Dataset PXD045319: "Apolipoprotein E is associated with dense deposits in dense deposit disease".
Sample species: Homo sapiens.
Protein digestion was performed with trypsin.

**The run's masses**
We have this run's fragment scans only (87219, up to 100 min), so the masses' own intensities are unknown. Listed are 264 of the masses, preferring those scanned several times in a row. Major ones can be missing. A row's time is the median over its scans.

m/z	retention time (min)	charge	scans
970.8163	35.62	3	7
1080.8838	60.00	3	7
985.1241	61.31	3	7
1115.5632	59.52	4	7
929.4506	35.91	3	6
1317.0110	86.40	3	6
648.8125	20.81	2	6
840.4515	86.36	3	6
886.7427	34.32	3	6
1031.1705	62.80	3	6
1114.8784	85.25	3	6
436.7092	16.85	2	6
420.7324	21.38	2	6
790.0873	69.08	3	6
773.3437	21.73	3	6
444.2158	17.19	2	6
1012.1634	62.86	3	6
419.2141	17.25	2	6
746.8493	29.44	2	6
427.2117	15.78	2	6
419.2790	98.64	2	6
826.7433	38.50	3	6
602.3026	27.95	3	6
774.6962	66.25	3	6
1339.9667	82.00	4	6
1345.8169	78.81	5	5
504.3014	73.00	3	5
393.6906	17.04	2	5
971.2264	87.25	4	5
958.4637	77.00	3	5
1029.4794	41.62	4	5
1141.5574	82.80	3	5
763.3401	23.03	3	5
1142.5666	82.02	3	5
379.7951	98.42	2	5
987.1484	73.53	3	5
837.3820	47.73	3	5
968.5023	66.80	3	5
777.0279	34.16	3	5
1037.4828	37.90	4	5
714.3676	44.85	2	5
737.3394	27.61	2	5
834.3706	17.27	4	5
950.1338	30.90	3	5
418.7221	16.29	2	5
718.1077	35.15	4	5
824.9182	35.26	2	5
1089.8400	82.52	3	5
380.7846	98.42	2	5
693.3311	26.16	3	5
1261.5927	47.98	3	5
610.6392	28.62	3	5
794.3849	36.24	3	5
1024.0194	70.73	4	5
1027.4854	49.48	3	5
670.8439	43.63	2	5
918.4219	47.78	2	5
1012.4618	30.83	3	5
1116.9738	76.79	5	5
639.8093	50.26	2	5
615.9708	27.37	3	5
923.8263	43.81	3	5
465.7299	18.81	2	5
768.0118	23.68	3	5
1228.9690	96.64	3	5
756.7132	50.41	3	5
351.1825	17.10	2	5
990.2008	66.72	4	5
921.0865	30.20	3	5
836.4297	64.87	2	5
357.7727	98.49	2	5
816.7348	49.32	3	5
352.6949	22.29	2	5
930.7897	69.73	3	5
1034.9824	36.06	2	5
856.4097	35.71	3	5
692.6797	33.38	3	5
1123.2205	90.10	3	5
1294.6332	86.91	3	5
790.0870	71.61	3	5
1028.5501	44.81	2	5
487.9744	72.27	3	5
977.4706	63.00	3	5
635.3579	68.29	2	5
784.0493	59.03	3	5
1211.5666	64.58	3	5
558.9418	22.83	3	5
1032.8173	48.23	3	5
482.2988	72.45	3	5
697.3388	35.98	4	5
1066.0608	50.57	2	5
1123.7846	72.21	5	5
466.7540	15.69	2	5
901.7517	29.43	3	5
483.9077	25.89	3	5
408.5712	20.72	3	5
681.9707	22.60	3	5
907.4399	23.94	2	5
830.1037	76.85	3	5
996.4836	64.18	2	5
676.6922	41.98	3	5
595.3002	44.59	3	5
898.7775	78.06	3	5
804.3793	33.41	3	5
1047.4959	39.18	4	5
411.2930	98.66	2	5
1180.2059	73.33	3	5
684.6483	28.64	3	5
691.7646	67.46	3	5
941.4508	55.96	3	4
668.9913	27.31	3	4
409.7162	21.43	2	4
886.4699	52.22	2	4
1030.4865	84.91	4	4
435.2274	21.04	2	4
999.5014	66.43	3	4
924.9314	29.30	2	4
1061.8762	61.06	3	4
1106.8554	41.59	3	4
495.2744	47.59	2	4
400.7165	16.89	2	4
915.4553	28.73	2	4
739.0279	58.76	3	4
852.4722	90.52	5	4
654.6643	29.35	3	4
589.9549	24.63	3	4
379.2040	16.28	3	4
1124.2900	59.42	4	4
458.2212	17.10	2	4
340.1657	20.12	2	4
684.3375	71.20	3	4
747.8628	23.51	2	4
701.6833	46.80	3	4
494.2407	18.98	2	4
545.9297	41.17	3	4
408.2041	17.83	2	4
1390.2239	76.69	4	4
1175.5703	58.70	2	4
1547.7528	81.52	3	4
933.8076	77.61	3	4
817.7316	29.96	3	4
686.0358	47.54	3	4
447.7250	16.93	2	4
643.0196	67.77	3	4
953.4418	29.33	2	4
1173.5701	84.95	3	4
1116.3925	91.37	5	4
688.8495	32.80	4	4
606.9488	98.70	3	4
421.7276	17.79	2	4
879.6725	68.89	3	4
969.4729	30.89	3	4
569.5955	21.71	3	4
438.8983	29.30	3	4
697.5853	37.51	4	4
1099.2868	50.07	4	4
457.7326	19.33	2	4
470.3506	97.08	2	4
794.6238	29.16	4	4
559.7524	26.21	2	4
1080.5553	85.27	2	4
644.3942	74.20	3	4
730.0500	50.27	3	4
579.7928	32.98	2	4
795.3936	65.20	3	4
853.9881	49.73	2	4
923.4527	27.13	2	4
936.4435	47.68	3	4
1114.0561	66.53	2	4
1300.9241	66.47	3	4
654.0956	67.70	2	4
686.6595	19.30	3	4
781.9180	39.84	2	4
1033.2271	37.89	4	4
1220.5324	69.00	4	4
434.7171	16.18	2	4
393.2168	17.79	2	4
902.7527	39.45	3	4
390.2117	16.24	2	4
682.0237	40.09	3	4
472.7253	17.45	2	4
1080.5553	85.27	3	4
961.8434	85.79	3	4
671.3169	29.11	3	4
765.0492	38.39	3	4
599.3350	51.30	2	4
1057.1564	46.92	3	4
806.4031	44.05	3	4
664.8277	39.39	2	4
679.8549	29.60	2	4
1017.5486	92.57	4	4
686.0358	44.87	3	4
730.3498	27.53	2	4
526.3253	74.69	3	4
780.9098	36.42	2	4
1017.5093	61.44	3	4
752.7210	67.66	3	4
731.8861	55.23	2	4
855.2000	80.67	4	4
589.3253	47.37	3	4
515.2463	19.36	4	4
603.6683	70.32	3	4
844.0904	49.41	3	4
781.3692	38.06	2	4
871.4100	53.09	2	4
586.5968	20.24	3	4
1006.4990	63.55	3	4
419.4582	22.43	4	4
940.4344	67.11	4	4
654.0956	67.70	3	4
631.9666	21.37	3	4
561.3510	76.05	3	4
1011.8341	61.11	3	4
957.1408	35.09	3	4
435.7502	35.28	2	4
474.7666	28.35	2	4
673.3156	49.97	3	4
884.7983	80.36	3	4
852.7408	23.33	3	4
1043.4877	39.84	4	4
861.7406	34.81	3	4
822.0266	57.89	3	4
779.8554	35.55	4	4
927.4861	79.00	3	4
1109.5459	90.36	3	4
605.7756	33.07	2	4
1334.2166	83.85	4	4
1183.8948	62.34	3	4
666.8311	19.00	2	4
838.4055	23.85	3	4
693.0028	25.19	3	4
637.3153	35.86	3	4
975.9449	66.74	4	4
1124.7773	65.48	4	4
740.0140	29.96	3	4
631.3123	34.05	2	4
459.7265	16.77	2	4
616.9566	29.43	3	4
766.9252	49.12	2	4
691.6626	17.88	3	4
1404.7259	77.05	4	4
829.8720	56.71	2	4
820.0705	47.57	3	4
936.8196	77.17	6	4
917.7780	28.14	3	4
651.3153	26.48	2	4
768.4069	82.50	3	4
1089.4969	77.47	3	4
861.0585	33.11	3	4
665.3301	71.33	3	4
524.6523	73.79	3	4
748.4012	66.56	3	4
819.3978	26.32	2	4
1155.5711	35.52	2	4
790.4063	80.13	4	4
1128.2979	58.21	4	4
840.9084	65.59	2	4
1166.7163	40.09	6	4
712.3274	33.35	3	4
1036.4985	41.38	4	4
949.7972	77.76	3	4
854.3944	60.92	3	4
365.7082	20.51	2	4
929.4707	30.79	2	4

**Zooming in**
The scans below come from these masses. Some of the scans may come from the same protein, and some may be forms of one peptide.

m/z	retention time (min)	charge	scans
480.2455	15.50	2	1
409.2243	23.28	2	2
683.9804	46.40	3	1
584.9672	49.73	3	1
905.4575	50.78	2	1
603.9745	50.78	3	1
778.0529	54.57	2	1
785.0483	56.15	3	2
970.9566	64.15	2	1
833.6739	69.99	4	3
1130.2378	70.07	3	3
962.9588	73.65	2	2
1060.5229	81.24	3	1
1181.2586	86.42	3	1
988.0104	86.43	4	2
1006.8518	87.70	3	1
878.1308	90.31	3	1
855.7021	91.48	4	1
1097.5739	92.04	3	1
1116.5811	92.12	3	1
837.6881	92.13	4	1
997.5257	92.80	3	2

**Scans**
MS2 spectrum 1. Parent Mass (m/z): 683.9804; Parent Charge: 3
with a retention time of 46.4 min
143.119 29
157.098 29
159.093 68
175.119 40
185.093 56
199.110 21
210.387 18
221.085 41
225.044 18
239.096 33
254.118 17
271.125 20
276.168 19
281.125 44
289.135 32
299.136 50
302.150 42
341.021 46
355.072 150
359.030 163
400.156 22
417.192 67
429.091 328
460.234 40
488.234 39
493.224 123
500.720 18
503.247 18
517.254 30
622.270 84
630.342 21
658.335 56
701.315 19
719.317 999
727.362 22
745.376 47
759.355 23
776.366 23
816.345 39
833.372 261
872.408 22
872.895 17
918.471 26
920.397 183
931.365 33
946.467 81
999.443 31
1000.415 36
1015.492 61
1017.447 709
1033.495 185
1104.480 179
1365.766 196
Sequence: C[Carbamidomethyl]KPGFWGLSPSNPEGC[Carbamidomethyl]TR (99%)
Fragment matches: 719.317 (y6+) | 1017.447 (y9+) | 833.372 (b7+) | 1033.495 (b9+) | 920.397 (y8+) | 1104.480 (y10+) | 493.224 (y4+) | 622.270 (y5+) | 946.467 (b8+) | 159.093 (immonium W) | 417.192 (b7++) | 1015.492 (b9-H2O+) | 185.093 (int(SP)) | 658.335 (int(PGFWGL)) | 299.136 (int(PSN)) | 281.125 (int(PSN-H2O)) | 302.150 (int(PGF)) | 175.119 (y1+) | 816.345 (b7-NH3+) | 488.234 (int(PGFW)) | 1000.415 (y9-NH3+) | 289.135 (b2+) | 999.443 (y9-H2O+) | 517.254 (b9++) | 157.098 (int(SP-CO)) | 918.471 (a8+) | 776.366 (b6+) | 872.408 (y16-H2O++) | 271.125 (b2-H2O+) | 701.315 (y6-H2O+) | 276.168 (y2+) | 500.720 (y9-NH3++) | 872.895 (y16-NH3++)

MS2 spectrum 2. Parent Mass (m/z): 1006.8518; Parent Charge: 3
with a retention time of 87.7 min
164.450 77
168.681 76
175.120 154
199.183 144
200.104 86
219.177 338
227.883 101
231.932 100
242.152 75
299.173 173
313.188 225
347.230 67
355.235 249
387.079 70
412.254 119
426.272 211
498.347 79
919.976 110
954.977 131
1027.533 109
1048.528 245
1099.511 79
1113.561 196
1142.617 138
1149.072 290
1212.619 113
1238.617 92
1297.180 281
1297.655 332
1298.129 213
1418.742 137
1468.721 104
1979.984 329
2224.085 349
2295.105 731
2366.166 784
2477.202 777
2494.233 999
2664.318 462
Sequence: ILQAVQAAEDAAGQALQQADH[Carbamidomethyl]TWATVVR (35%)
Fragment matches: 2494.233 (y23+) | 2366.166 (y22+) | 2477.202 (y23-NH3+) | 2295.105 (y21+) | 2664.318 (y25+) | 2224.085 (y20+) | 1979.984 (y18+) | 355.235 (b3+) | 313.188 (int(LQA)) | 426.272 (b4+) | 299.173 (int(QAV)) | 175.120 (y1+) | 199.183 (a2+) | 954.977 (y17++) | 412.254 (int(LQAV)) | 1212.619 (y10+) | 1468.721 (y12+) | 1238.617 (b13+) | 200.104 (int(QA)) | 242.152 (int(LQ))

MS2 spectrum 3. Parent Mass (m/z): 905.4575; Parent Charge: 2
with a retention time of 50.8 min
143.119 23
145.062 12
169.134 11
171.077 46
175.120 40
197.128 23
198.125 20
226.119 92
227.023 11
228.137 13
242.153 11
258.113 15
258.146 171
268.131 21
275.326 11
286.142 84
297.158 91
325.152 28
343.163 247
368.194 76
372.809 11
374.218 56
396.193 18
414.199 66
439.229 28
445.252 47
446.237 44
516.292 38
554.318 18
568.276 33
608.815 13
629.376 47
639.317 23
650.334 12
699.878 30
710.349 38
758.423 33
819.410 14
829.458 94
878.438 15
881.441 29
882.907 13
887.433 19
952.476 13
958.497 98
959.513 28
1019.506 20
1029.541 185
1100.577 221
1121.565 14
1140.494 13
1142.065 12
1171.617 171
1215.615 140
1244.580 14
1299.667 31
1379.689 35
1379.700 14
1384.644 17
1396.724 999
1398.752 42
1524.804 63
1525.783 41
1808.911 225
Sequence: [Carbamidomethyl]-DLGAPQAAAEAELAAAQR (65%)
Fragment matches: 1396.724 (y14+) | 343.163 (b3+) | 1100.577 (y11+) | 1029.541 (y10+) | 258.146 (a2+) | 1171.617 (y12+) | 958.497 (y9+) | 829.458 (y8+) | 226.119 (int(PQ)) | 297.158 (int(APQ)) | 286.142 (b2+) | 368.194 (int(APQA)) | 414.199 (b4+) | 1524.804 (y16+) | 374.218 (y3+) | 445.252 (y4+) | 629.376 (y6+) | 175.120 (y1+) | 710.349 (b7+) | 516.292 (y5+) | 1379.689 (y14-NH3+) | 568.276 (int(PQAAAE)) | 758.423 (y7+) | 1299.667 (y13+) | 325.152 (b3-H2O+) | 639.317 (b6+) | 268.131 (b2-H2O+) | 198.125 (int(PQ-CO)) | 396.193 (b4-H2O+) | 145.062 (a1+) | 650.334 (y13++) | 242.153 (int(LGA))

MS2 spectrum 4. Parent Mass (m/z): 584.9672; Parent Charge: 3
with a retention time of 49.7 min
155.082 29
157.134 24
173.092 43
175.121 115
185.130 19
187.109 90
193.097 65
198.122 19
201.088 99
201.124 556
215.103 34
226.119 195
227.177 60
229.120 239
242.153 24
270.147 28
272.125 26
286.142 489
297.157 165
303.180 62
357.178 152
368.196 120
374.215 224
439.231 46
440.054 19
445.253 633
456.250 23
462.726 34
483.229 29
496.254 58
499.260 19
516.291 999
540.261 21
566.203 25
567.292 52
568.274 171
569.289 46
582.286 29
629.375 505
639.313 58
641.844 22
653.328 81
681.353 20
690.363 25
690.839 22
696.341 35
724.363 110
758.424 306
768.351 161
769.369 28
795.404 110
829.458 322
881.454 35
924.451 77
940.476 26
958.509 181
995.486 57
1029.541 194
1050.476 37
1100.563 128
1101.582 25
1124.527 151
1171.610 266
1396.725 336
Sequence: DLGAPQAAAEAELAAAQR (99%)
Fragment matches: 516.291 (y5+) | 445.253 (y4+) | 201.124 (a2+) | 629.375 (y6+) | 286.142 (b3+) | 1396.725 (y14+) | 829.458 (y8+) | 758.424 (y7+) | 1171.610 (y12+) | 229.120 (b2+) | 374.215 (y3+) | 226.119 (int(PQ)) | 1029.541 (y10+) | 958.509 (y9+) | 568.274 (int(PQAAAE)) | 297.157 (int(APQ)) | 357.178 (b4+) | 1124.527 (b12+) | 1100.563 (y11+) | 368.196 (int(APQA)) | 175.121 (y1+) | 795.404 (b9+) | 724.363 (b8+) | 201.088 (int(AE)) | 653.328 (b7+) | 924.451 (b10+) | 303.180 (y2+) | 995.486 (b11+) | 439.231 (int(PQAAA)) | 173.092 (int(AE-CO)) | 582.286 (b6+) | 940.476 (y9-H2O+) | 272.125 (int(AAE)) | 690.363 (y14-NH3++) | 242.153 (int(LGA)) | 157.134 (int(LA-CO)) | 185.130 (int(LA)) | 499.260 (y5-NH3+)

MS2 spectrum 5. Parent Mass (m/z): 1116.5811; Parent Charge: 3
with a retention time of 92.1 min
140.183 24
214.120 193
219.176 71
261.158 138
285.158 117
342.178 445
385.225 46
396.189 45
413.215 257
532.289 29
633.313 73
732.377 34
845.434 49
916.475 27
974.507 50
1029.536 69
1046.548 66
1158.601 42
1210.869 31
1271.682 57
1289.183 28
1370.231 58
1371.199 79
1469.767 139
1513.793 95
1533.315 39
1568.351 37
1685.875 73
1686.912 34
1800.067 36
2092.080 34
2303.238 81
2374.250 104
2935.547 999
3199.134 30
Sequence: [Carbamidomethyl]-VGAGAPVYMAAVLEYLTAEILELAGNAARDNK (70%)
Fragment matches: 2935.547 (y27+) | 342.178 (b4+) | 413.215 (b5+) | 214.120 (b2+) | 261.158 (y2+) | 285.158 (b3+) | 2374.250 (y22+) | 1513.793 (y14+) | 2303.238 (y21+) | 633.313 (int(PVYMAA)) | 1685.875 (y16+) | 1029.536 (y10+) | 1370.231 (y25++) | 1271.682 (y12+) | 845.434 (y8+) | 385.225 (a5+) | 1158.601 (y11+) | 532.289 (y4+) | 916.475 (y9+)

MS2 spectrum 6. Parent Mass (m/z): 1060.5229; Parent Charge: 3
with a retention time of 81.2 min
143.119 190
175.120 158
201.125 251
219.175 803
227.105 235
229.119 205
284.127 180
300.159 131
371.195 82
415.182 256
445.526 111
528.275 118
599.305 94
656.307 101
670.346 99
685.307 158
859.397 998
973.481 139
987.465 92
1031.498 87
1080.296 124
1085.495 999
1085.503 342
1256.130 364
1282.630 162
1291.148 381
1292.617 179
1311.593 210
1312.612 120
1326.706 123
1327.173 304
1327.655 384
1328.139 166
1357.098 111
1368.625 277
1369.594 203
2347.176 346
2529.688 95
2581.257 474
Sequence: DLADLAAYTALK[Methyl]FYLQGPEPEPGQGTEDR (35%)
Fragment matches: 1085.495 (y10+) | 859.397 (y8+) | 2581.257 (y23+) | 1291.148 (y23++) | 2347.176 (y21+) | 1368.625 (y13+) | 415.182 (b4+) | 201.125 (a2+) | 227.105 (int(PE)) | 1311.593 (y12+) | 229.119 (b2+) | 284.127 (int(GPE)) | 1282.630 (y23-NH3++) | 175.120 (y1+) | 300.159 (b3+) | 528.275 (b5+) | 656.307 (y12++) | 670.346 (b7+) | 599.305 (b6+) | 987.465 (b10-H2O+) | 1031.498 (y18++) | 371.195 (int(ADLA))

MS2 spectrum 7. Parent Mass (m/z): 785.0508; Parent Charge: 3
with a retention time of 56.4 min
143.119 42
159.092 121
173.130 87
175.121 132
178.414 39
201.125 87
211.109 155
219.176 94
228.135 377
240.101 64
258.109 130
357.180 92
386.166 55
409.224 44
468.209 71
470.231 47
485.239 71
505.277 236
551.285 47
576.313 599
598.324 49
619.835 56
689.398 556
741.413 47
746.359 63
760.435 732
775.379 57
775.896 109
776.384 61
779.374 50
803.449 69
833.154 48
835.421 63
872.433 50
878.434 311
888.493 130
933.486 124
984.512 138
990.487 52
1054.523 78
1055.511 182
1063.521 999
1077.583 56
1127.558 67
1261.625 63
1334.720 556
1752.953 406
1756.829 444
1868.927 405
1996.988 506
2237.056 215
Sequence: VQEQLSSLWEENQALATQTR plus a sodium ion in place of a proton (+21.982 Da), site not determined (90%)
Fragment matches: 1063.521 (y18++) | 760.435 (y7+) | 576.313 (y5+) | 689.398 (y6+) | 1996.988 (y17+) | 1868.927 (y16+) | 228.135 (b2+) | 878.434 (y15++) | 505.277 (y4+) | 2237.056 (y19-NH3+) | 211.109 (b2-NH3+) | 175.121 (y1+) | 258.109 (int(QE)) | 888.493 (y8+) | 159.092 (immonium W) | 357.180 (b3+) | 173.130 (int(LS-CO)) | 201.125 (int(LS)) | 1054.523 (b9-NH3+) | 485.239 (b4+) | 468.209 (b4-NH3+) | 1127.558 (y19++) | 240.101 (int(QE-H2O)) | 990.487 (y17-NH3++) | 779.374 (precursor-NH3+++) | 598.324 (b5+)

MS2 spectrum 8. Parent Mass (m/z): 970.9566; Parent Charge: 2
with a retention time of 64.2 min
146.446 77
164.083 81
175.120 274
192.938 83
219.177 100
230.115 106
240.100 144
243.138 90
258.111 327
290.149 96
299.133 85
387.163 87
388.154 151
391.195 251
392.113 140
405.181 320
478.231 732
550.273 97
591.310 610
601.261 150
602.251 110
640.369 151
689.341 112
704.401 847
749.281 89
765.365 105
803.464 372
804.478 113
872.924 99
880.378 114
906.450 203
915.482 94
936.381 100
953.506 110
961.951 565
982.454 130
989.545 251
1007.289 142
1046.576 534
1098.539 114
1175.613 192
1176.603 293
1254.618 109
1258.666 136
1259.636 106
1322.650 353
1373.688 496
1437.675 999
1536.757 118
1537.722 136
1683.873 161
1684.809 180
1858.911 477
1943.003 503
Sequence: QEFVDM[Oxidation]EGWVLLSTDR (99%)
Fragment matches: 1437.675 (y12+) | 704.401 (y6+) | 478.231 (y4+) | 591.310 (y5+) | 961.951 (precursor-H2O++) | 1046.576 (y9+) | 803.464 (y7+) | 1322.650 (y11+) | 258.111 (b2+) | 405.181 (b3+) | 175.120 (y1+) | 391.195 (y3+) | 989.545 (y8+) | 1175.613 (y10+) | 388.154 (b3-NH3+) | 601.261 (b5-H2O+) | 240.100 (b2-H2O+) | 392.113 (int(DM[Oxidation]E)) | 1536.757 (y13+) | 602.251 (b5-NH3+) | 230.115 (a2+) | 290.149 (y2+) | 749.281 (b6-NH3+) | 387.163 (b3-H2O+)

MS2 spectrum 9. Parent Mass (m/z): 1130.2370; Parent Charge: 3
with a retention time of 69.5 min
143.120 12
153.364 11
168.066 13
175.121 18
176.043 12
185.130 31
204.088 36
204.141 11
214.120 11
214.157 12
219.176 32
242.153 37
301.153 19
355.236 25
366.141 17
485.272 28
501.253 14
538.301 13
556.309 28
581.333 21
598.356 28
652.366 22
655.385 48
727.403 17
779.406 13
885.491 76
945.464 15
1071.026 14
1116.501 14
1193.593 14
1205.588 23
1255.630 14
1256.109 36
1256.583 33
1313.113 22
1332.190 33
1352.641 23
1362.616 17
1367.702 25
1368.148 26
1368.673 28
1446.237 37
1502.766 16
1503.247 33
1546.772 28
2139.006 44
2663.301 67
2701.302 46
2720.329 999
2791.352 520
Sequence: [Carbamidomethyl]-LALSNVAPLTGNVYSGFGFHSAQDSALLYYR (35%)
Fragment matches: 885.491 (y7+) | 2663.301 (y24+) | 655.385 (b6+) | 242.153 (b2+) | 556.309 (b5+) | 355.236 (b3+) | 1367.702 (y25++) | 175.121 (y1+) | 501.253 (y3+) | 538.301 (b5-H2O+) | 214.157 (a2+) | 143.120 (a1+)

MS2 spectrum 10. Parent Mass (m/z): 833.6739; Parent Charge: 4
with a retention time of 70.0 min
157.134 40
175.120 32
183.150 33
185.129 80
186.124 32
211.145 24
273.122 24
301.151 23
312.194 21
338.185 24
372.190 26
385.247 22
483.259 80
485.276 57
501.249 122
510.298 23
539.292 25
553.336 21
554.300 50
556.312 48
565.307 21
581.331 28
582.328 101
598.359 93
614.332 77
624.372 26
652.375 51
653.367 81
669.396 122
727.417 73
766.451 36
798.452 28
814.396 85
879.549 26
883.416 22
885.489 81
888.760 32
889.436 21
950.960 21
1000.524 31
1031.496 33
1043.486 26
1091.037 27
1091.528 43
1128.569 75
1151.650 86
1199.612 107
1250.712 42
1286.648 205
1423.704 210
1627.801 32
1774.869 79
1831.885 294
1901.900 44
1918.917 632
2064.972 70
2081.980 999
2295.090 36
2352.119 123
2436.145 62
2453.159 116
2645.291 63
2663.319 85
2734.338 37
Sequence: LALSNVAPLTGNVYSGFGFHSAQDSALLYYR (99%)
Fragment matches: 2081.980 (y18+) | 1918.917 (y17+) | 1831.885 (y16+) | 1423.704 (y12+) | 1286.648 (y11+) | 2352.119 (y21+) | 669.396 (b7+) | 501.249 (y3+) | 2453.159 (y22+) | 1199.612 (y10+) | 582.328 (int(PLTGNV)) | 598.359 (b6+) | 1151.650 (b12+) | 814.396 (y14++) | 2663.319 (y24+) | 885.489 (y7+) | 185.129 (b2+) | 483.259 (int(PLTGN)) | 1774.869 (y15+) | 614.332 (y4+) | 1128.569 (y9+) | 727.417 (y5+) | 2064.972 (y18-NH3+) | 2645.291 (y24-H2O+) | 2436.145 (y22-NH3+) | 652.375 (b7-NH3+) | 1901.900 (y17-NH3+) | 1250.712 (b13+) | 157.134 (a2+) | 2734.338 (y25+) | 766.451 (b8+) | 2295.090 (y20+) | 183.150 (int(PL-CO)) | 1627.801 (y14+) | 175.120 (y1+) | 1000.524 (y8+) | 581.331 (b6-NH3+) | 798.452 (y6+) | 1091.037 (y19++) | 372.190 (int(SNVA)) | 273.122 (int(TGN)) | 211.145 (int(PL)) | 338.185 (y2+) | 301.151 (int(SNV)) | 385.247 (b4+) | 950.960 (y17-H2O++) | 312.194 (int(PLT))

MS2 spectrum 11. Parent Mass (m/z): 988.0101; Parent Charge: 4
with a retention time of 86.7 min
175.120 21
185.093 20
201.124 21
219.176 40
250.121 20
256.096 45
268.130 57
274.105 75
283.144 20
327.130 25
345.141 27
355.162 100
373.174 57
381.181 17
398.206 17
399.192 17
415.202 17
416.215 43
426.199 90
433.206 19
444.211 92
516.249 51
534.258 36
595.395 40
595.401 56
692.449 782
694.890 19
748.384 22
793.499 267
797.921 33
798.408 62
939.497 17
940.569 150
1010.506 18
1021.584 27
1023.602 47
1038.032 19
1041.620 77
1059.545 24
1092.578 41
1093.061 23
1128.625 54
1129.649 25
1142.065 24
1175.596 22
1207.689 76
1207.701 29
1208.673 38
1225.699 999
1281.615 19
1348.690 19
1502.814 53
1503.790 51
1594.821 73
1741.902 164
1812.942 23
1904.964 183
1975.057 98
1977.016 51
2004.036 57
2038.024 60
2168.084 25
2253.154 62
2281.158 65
Sequence: GDTVAPGAEGLLNLRPDDFVFYVGGYPSTFTPPPLLR (90%)
Fragment matches: 1225.699 (y11+) | 692.449 (y6+) | 793.499 (y7+) | 940.569 (y8+) | 355.162 (b4-H2O+) | 444.211 (b5+) | 426.199 (b5-H2O+) | 1041.620 (y9+) | 1207.689 (y11-H2O+) | 274.105 (b3+) | 2038.024 (b20+) | 373.174 (b4+) | 1502.814 (y14+) | 1023.602 (y9-H2O+) | 256.096 (b3-H2O+) | 416.215 (a5+) | 595.395 (y5+) | 1208.673 (y11-NH3+) | 534.258 (int(PSTFT)) | 2168.084 (b21-NH3+) | 1093.061 (b21++) | 201.124 (int(TV)) | 175.120 (y1+) | 185.093 (int(PS)) | 694.890 (y12++) | 1010.506 (b20-H2O++)

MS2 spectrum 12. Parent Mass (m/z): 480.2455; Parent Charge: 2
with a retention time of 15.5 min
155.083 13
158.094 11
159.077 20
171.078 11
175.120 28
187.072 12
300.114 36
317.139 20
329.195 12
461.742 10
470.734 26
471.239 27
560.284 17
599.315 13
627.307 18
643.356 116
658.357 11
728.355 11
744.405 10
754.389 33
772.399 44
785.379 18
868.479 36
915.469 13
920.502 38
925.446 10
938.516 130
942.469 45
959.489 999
Sequence: C[Carbamidomethyl]RPNVTGR (98%)
Fragment matches: 959.489 (precursor+) | 643.356 (y6+) | 300.114 (b2-NH3+) | 175.120 (y1+) | 471.239 (precursor-H2O++) | 317.139 (b2+) | 785.379 (b7+) | 627.307 (b5+) | 599.315 (a5+) | 158.094 (y1-NH3+) | 728.355 (b6+)

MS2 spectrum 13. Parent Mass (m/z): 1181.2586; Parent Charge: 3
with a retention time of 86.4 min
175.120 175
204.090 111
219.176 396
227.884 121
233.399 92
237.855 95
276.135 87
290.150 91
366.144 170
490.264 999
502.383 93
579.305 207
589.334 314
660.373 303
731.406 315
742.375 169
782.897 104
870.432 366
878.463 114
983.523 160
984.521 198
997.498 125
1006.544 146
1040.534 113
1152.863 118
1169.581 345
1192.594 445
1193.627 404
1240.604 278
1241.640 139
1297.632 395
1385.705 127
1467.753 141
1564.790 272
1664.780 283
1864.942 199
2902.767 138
Sequence: [Carbamidomethyl]-VHWVYQLGEAGPAVLSIDEDIGEQFAAVSLDR (45%); or VH[Carbamidomethyl]WVYQLGEAGPAVLSIDEDIGEQFAAVSLDR (25%)
Localization is not certain.
Fragment matches for the leading candidate: 490.264 (y4+) | 1192.594 (y11+) | 1297.632 (b11+) | 870.432 (b6+) | 1169.581 (b9+) | 731.406 (y7+) | 589.334 (y5+) | 660.373 (y6+) | 1664.780 (y15+) | 1240.604 (b10+) | 1564.790 (b14+) | 579.305 (b4+) | 984.521 (b7+ M+1) | 175.120 (y1+) | 742.375 (b5+) | 983.523 (b7+) | 1006.544 (y9+) | 878.463 (y8+) | 1040.534 (b8+) | 782.897 (b14++) | 290.150 (y2+) | 276.135 (int(QF))

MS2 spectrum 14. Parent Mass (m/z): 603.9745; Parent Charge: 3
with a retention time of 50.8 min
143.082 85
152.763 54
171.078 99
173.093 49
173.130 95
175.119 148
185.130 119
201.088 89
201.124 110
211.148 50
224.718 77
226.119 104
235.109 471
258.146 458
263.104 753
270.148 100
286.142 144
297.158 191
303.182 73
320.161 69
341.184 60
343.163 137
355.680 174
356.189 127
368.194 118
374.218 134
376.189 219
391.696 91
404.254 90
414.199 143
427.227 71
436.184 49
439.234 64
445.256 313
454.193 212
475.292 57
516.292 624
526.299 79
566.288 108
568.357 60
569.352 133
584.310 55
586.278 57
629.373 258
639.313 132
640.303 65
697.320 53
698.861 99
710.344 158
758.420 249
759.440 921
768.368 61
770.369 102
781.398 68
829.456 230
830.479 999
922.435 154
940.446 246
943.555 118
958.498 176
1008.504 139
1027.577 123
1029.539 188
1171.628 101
Against scan 4, this peptide measures about 57.02 Da heavier. Recurring here: scan 4's y4+, y5+, y6+, y7+, y8+, y9+, y10+ and y12+. Shifted by that mass: that scan's b2+ to 286.142, b3+ to 343.163, b4+ to 414.199, b6+ to 639.313, b7+ to 710.344.
Sequence: [Carbamidomethyl]-DLGAPQAAAEAELAAAQR (65%)
Fragment matches: 516.292 (y5+) | 258.146 (a2+) | 445.256 (y4+) | 629.373 (y6+) | 758.420 (y7+) | 829.456 (y8+) | 297.158 (int(APQ)) | 1029.539 (y10+) | 958.498 (y9+) | 710.344 (b7+) | 175.119 (y1+) | 286.142 (b2+) | 414.199 (b4+) | 343.163 (b3+) | 374.218 (y3+) | 639.313 (b6+) | 368.194 (int(APQA)) | 226.119 (int(GAP)) | 1171.628 (y12+) | 698.861 (y14++) | 303.182 (y2+) | 781.398 (b8+) | 439.234 (int(PQAAA))

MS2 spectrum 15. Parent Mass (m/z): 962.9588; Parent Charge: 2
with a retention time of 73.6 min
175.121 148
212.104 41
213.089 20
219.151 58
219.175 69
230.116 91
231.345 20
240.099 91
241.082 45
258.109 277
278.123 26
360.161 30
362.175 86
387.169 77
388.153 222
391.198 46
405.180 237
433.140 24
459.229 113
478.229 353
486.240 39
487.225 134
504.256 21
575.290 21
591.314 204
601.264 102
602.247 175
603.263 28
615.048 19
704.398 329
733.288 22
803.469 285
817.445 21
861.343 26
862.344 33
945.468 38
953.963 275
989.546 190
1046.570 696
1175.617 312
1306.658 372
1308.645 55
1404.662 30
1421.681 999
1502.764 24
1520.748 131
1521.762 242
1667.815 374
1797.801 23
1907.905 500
Relative to scan 8, this peptide measures about 16.00 Da lighter. The peaks in common include scan 8's y3+, y4+, y5+, y6+, y7+, y8+, y9+ and y10+. Shifted by that mass: that scan's y11+ to 1306.658, y12+ to 1421.681, y13+ to 1520.748.
Sequence: QEFVDMEGWVLLSTDR (99%)
Fragment matches: 1421.681 (y12+) | 1046.570 (y9+) | 1667.815 (y14+) | 1306.658 (y11+) | 478.229 (y4+) | 704.398 (y6+) | 1175.617 (y10+) | 803.469 (y7+) | 258.109 (b2+) | 953.963 (precursor-H2O++) | 405.180 (b3+) | 388.153 (b3-NH3+) | 591.314 (y5+) | 989.546 (y8+) | 602.247 (b5-NH3+) | 175.121 (y1+) | 487.225 (b4-NH3+) | 1520.748 (y13+) | 601.264 (b5-H2O+) | 240.099 (b2-H2O+) | 230.116 (a2+) | 362.175 (int(FVD)) | 387.169 (b3-H2O+) | 391.198 (y3+) | 241.082 (b2-NH3+) | 486.240 (b4-H2O+) | 862.344 (b7-NH3+) | 1404.662 (y12-NH3+) | 861.343 (b7-H2O+) | 433.140 (int(DMEG)) | 733.288 (b6-NH3+) | 504.256 (b4+)

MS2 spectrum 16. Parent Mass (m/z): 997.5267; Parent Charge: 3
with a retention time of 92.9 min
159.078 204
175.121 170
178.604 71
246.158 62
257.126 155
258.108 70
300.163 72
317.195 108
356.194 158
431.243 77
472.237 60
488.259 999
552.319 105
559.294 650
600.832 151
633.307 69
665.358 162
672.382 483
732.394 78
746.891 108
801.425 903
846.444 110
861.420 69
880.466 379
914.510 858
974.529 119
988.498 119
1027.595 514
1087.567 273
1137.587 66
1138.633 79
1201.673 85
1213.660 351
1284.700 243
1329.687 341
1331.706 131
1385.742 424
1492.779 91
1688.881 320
Sequence: VGAGAPVYMAAVLEYLTAE[Carbamidomethyl]ILELAGNAAR (90%)
Fragment matches: 488.259 (y5+) | 801.425 (y8+) | 914.510 (y9+) | 559.294 (y6+) | 1027.595 (y10+) | 672.382 (y7+) | 1385.742 (y13+) | 1213.660 (y11+) | 1329.687 (b14+) | 1688.881 (b17-H2O+) | 1087.567 (b12+) | 1284.700 (y12+) | 175.121 (y1+) | 356.194 (b5+) | 257.126 (int(NAA)) | 988.498 (b11+) | 317.195 (y3+) | 552.319 (b7+) | 1492.779 (b15+) | 431.243 (y4+) | 300.163 (y3-NH3+) | 258.108 (int(AE[Carbamidomethyl])) | 633.307 (int(PVYMAA)) | 246.158 (y2+)

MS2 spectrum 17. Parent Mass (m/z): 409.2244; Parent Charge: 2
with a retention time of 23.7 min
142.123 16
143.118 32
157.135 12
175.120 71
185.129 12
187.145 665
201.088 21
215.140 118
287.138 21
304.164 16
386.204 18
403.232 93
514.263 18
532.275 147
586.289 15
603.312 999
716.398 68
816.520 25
Sequence: TLAEVER (99%)
Fragment matches: 603.312 (y5+) | 187.145 (a2+) | 532.275 (y4+) | 215.140 (b2+) | 403.232 (y3+) | 175.120 (y1+) | 716.398 (y6+) | 287.138 (y2-NH3+) | 201.088 (int(AE)) | 386.204 (y3-NH3+) | 514.263 (y4-H2O+) | 304.164 (y2+) | 586.289 (y5-NH3+) | 185.129 (int(LA)) | 157.135 (int(LA-CO))

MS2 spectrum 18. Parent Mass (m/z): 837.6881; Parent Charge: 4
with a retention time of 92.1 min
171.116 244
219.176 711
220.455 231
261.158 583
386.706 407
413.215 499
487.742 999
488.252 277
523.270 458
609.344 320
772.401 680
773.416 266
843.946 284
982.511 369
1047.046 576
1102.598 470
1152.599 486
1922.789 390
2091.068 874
Sequence: [Carbamidomethyl]-VGAGAPVYMAAVLEYLTAEILELAGNAARDNK (30%)
Fragment matches: 2091.068 (y19+) | 772.401 (b8+) | 261.158 (y2+) | 413.215 (b5+) | 1102.598 (y20++) | 609.344 (b7+)

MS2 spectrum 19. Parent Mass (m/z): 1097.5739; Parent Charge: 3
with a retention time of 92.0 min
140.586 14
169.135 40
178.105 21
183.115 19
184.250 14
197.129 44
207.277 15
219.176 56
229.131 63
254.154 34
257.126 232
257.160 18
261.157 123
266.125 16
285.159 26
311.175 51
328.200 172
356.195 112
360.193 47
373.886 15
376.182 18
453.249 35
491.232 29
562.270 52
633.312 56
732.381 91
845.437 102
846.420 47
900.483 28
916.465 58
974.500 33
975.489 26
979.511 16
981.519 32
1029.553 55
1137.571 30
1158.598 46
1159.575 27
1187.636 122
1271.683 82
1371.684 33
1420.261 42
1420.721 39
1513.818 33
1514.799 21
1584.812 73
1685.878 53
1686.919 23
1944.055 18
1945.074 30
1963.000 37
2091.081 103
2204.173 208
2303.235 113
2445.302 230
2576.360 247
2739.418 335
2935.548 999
Against scan 16, this peptide measures about 300.14 Da heavier. Recurring here: scan 16's b5+. Moved by the same mass: scan 16's y11+ to 1513.818 (y14+ here), y12+ to 1584.812 (y15+ here), y13+ to 1685.878 (y16+ here).
Sequence: VGAGAPVYMAAVLEYLTAEILELAGNAARDNK (99%)
Fragment matches: 2935.548 (y27+) | 2739.418 (y25+) | 2576.360 (y24+) | 257.126 (int(NAA)) | 2445.302 (y23+) | 2204.173 (y20+) | 328.200 (a5+) | 261.157 (y2+) | 1187.636 (y22++) | 2303.235 (y21+) | 356.195 (b5+) | 2091.081 (y19+) | 845.437 (y8+) | 1271.683 (y12+) | 1584.812 (y15+) | 916.465 (y9+) | 633.312 (int(PVYMAA)) | 1029.553 (y10+) | 1685.878 (y16+) | 562.270 (int(PVYMA)) | 360.193 (int(PVY)) | 846.420 (b9+) | 1158.598 (y11+) | 197.129 (int(PV)) | 169.135 (int(PV-CO)) | 453.249 (b6+) | 1513.818 (y14+) | 981.519 (y18++) | 1945.074 (y18-H2O+ M+1) | 491.232 (int(PVYM)) | 285.159 (b4+) | 257.160 (a4+) | 376.182 (y3+) | 1944.055 (y18-H2O+)

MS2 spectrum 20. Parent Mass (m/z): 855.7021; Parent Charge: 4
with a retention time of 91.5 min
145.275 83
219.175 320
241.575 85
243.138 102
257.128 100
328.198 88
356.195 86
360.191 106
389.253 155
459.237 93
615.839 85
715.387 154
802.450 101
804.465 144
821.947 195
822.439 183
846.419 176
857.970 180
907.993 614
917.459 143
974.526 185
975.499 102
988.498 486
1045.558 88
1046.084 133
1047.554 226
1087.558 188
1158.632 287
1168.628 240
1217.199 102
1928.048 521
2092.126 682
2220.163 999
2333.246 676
Relative to scan 19, this peptide measures about 129.08 Da heavier. Recurring here: scan 19's b5+ and b9+. Shifted by that mass: scan 19's y9+ to 1045.558 (y10+ here), y10+ to 1158.632 (y11+ here), y19+ to 2220.163 (y20+ here), y20+ to 2333.246 (y21+ here).
Sequence: VGAGAPVYMAAVLEYLTAEILELAGN[Deamidated]AARDNKK (75%); or VGAGAPVYMAAVLEYLTAEILELAGNAAR[Deamidated]DNKK (5%)
Localization is not certain.
Fragment matches for the leading candidate: 2220.163 (y20+) | 2333.246 (y21+) | 907.993 (y17++) | 1928.048 (y18+) | 988.498 (b11+) | 1158.632 (y11+) | 821.947 (y15++) | 1087.558 (b12+) | 846.419 (b9+) | 389.253 (y3+) | 715.387 (b8+) | 917.459 (b10+) | 1046.084 (y19++) | 360.191 (int(PVY)) | 802.450 (y7+) | 257.128 (int(GAGA)) | 459.237 (y8++) | 328.198 (a5+) | 1045.558 (y10+) | 356.195 (b5+)

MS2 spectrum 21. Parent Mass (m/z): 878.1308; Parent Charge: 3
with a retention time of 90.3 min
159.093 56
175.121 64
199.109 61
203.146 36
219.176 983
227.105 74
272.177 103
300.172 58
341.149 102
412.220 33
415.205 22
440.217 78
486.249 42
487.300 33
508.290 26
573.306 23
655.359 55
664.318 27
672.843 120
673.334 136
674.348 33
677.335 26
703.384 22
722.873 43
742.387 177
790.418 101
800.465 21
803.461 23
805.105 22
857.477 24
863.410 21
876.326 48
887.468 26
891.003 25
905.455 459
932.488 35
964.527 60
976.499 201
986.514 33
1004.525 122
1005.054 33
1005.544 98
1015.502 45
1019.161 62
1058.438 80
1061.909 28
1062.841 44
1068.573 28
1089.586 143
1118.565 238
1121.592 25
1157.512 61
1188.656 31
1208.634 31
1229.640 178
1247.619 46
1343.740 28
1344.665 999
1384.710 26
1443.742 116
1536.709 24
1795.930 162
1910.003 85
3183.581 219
Sequence: WLWLDYVLVVPENVYSFGYLR with an M+1 precursor (99%)
Fragment matches: 1344.665 (y11+) | 905.455 (y7+) | 1118.565 (y9+) | 976.499 (b7+) | 742.387 (y6+) | 1089.586 (b8+) | 1004.525 (y8+) | 672.843 (y11++) | 1443.742 (y12+) | 272.177 (a2+) | 341.149 (int(PEN)) | 440.217 (int(VPEN)) | 227.105 (int(PE)) | 175.121 (y1+) | 199.109 (int(PE-CO)) | 300.172 (b2+) | 159.093 (immonium W) | 655.359 (y5+) | 1247.619 (y10+) | 486.249 (b3+) | 986.514 (y8-H2O+) | 1188.656 (b9+) | 664.318 (y11-NH3++) | 508.290 (y4+)

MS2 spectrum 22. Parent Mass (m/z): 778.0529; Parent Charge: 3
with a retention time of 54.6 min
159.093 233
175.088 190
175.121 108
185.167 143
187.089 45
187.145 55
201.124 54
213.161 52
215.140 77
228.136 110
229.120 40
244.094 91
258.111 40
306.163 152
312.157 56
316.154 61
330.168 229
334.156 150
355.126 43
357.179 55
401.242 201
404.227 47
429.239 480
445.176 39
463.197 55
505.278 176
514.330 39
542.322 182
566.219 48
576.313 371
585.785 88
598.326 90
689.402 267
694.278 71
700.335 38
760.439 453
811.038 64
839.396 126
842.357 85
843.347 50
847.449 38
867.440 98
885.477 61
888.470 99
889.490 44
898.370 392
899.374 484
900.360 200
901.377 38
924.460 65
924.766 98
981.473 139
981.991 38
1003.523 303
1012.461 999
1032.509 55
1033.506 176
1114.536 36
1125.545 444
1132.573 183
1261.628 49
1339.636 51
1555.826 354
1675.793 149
Against scan 7, this peptide measures about 20.99 Da lighter. The peaks in common include scan 7's b2+, b3+, b5+, y1+, y4+, y5+, y6+ and y7+.
Sequence: VQEQLSSLWEENQ[Deamidated]ALATQTR (85%); or VQEQLSSLWEEN[Deamidated]QALATQTR (15%)
Localization is not certain.
Fragment matches for the leading candidate: 760.439 (y7+) | 576.313 (y5+) | 1003.523 (y9+) | 689.402 (y6+) | 159.093 (immonium W) | 401.242 (int(LSSL)) | 1132.573 (y10+) | 505.278 (y4+) | 228.136 (b2+) | 175.121 (y1+) | 598.326 (b5+) | 924.460 (y16++) | 885.477 (b8+) | 357.179 (b3+) | 1261.628 (y11+) | 404.227 (y3+) | 889.490 (y8+) | 445.176 (int(WEE))

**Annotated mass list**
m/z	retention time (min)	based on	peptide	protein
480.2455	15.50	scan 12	C[Carbamidomethyl]RPNVTGR	LAMA5
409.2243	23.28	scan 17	TLAEVER	LAMA5 (or a close relative)
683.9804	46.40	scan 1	C[Carbamidomethyl]KPGFWGLSPSNPEGC[Carbamidomethyl]TR	LAMA5
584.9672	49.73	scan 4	DLGAPQAAAEAELAAAQR	LAMA5
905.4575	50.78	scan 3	[Carbamidomethyl]-DLGAPQAAAEAELAAAQR (uncertain)	LAMA5, if the peptide is right
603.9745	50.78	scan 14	[Carbamidomethyl]-DLGAPQAAAEAELAAAQR (uncertain)	LAMA5, if the peptide is right
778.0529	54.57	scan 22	VQEQLSSLWEENQ[Deamidated]ALATQTR (site uncertain)	LAMA5
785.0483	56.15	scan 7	VQEQLSSLWEENQALATQTR plus a sodium ion in place of a proton (+21.982 Da), site not determined	LAMA5
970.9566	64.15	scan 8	QEFVDM[Oxidation]EGWVLLSTDR	LAMA5
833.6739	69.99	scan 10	LALSNVAPLTGNVYSGFGFHSAQDSALLYYR	LAMA5
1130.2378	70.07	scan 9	[Carbamidomethyl]-LALSNVAPLTGNVYSGFGFHSAQDSALLYYR (only a guess)	LAMA5, if the peptide is right
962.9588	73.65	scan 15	QEFVDMEGWVLLSTDR	LAMA5
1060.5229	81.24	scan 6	DLADLAAYTALK[Methyl]FYLQGPEPEPGQGTEDR (only a guess)	LAMA5, if the peptide is right
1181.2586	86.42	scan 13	[Carbamidomethyl]-VHWVYQLGEAGPAVLSIDEDIGEQFAAVSLDR (only a guess)	LAMA5, if the peptide is right
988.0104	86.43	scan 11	GDTVAPGAEGLLNLRPDDFVFYVGGYPSTFTPPPLLR	LAMA5
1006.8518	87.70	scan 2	ILQAVQAAEDAAGQALQQADH[Carbamidomethyl]TWATVVR (only a guess)	LAMA5, if the peptide is right
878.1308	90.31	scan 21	WLWLDYVLVVPENVYSFGYLR with an M+1 precursor	LAMA5
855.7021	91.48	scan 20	VGAGAPVYMAAVLEYLTAEILELAGN[Deamidated]AARDNKK (uncertain)	H2AC18 (or a close relative), if the peptide is right
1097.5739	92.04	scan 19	VGAGAPVYMAAVLEYLTAEILELAGNAARDNK	H2AC18 (or a close relative)
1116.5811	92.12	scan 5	[Carbamidomethyl]-VGAGAPVYMAAVLEYLTAEILELAGNAARDNK (uncertain)	H2AC18 (or a close relative), if the peptide is right
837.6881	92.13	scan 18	[Carbamidomethyl]-VGAGAPVYMAAVLEYLTAEILELAGNAARDNK (only a guess)	H2AC18 (or a close relative), if the peptide is right
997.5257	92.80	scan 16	VGAGAPVYMAAVLEYLTAE[Carbamidomethyl]ILELAGNAAR	H2AC18 (or a close relative)

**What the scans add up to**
- Scans 1, 4, 7, 8, 10, 11, 12, 15, 17, 21 and 22: 9 peptides of Laminin subunit alpha-5 (LAMA5, O15230). These scans cover residues 758-775, 1370-1390, 1552-1559, 1645-1660, 2315-2321, 2330-2347, 2352-2371, 2856-2892 and 3135-3165 of its 3695 residues. 1 of the peptides could also come from a close relative. Scans 2, 3, 6, 9, 13 and 14 may belong here too.
- Scans 16 and 19: 2 peptides of Histone H2A type 2-A (H2AC18, Q6FI13). These scans cover residues 44-75 of its 130 residues. Each could also come from a close relative. Scans 5, 18 and 20 may belong here too.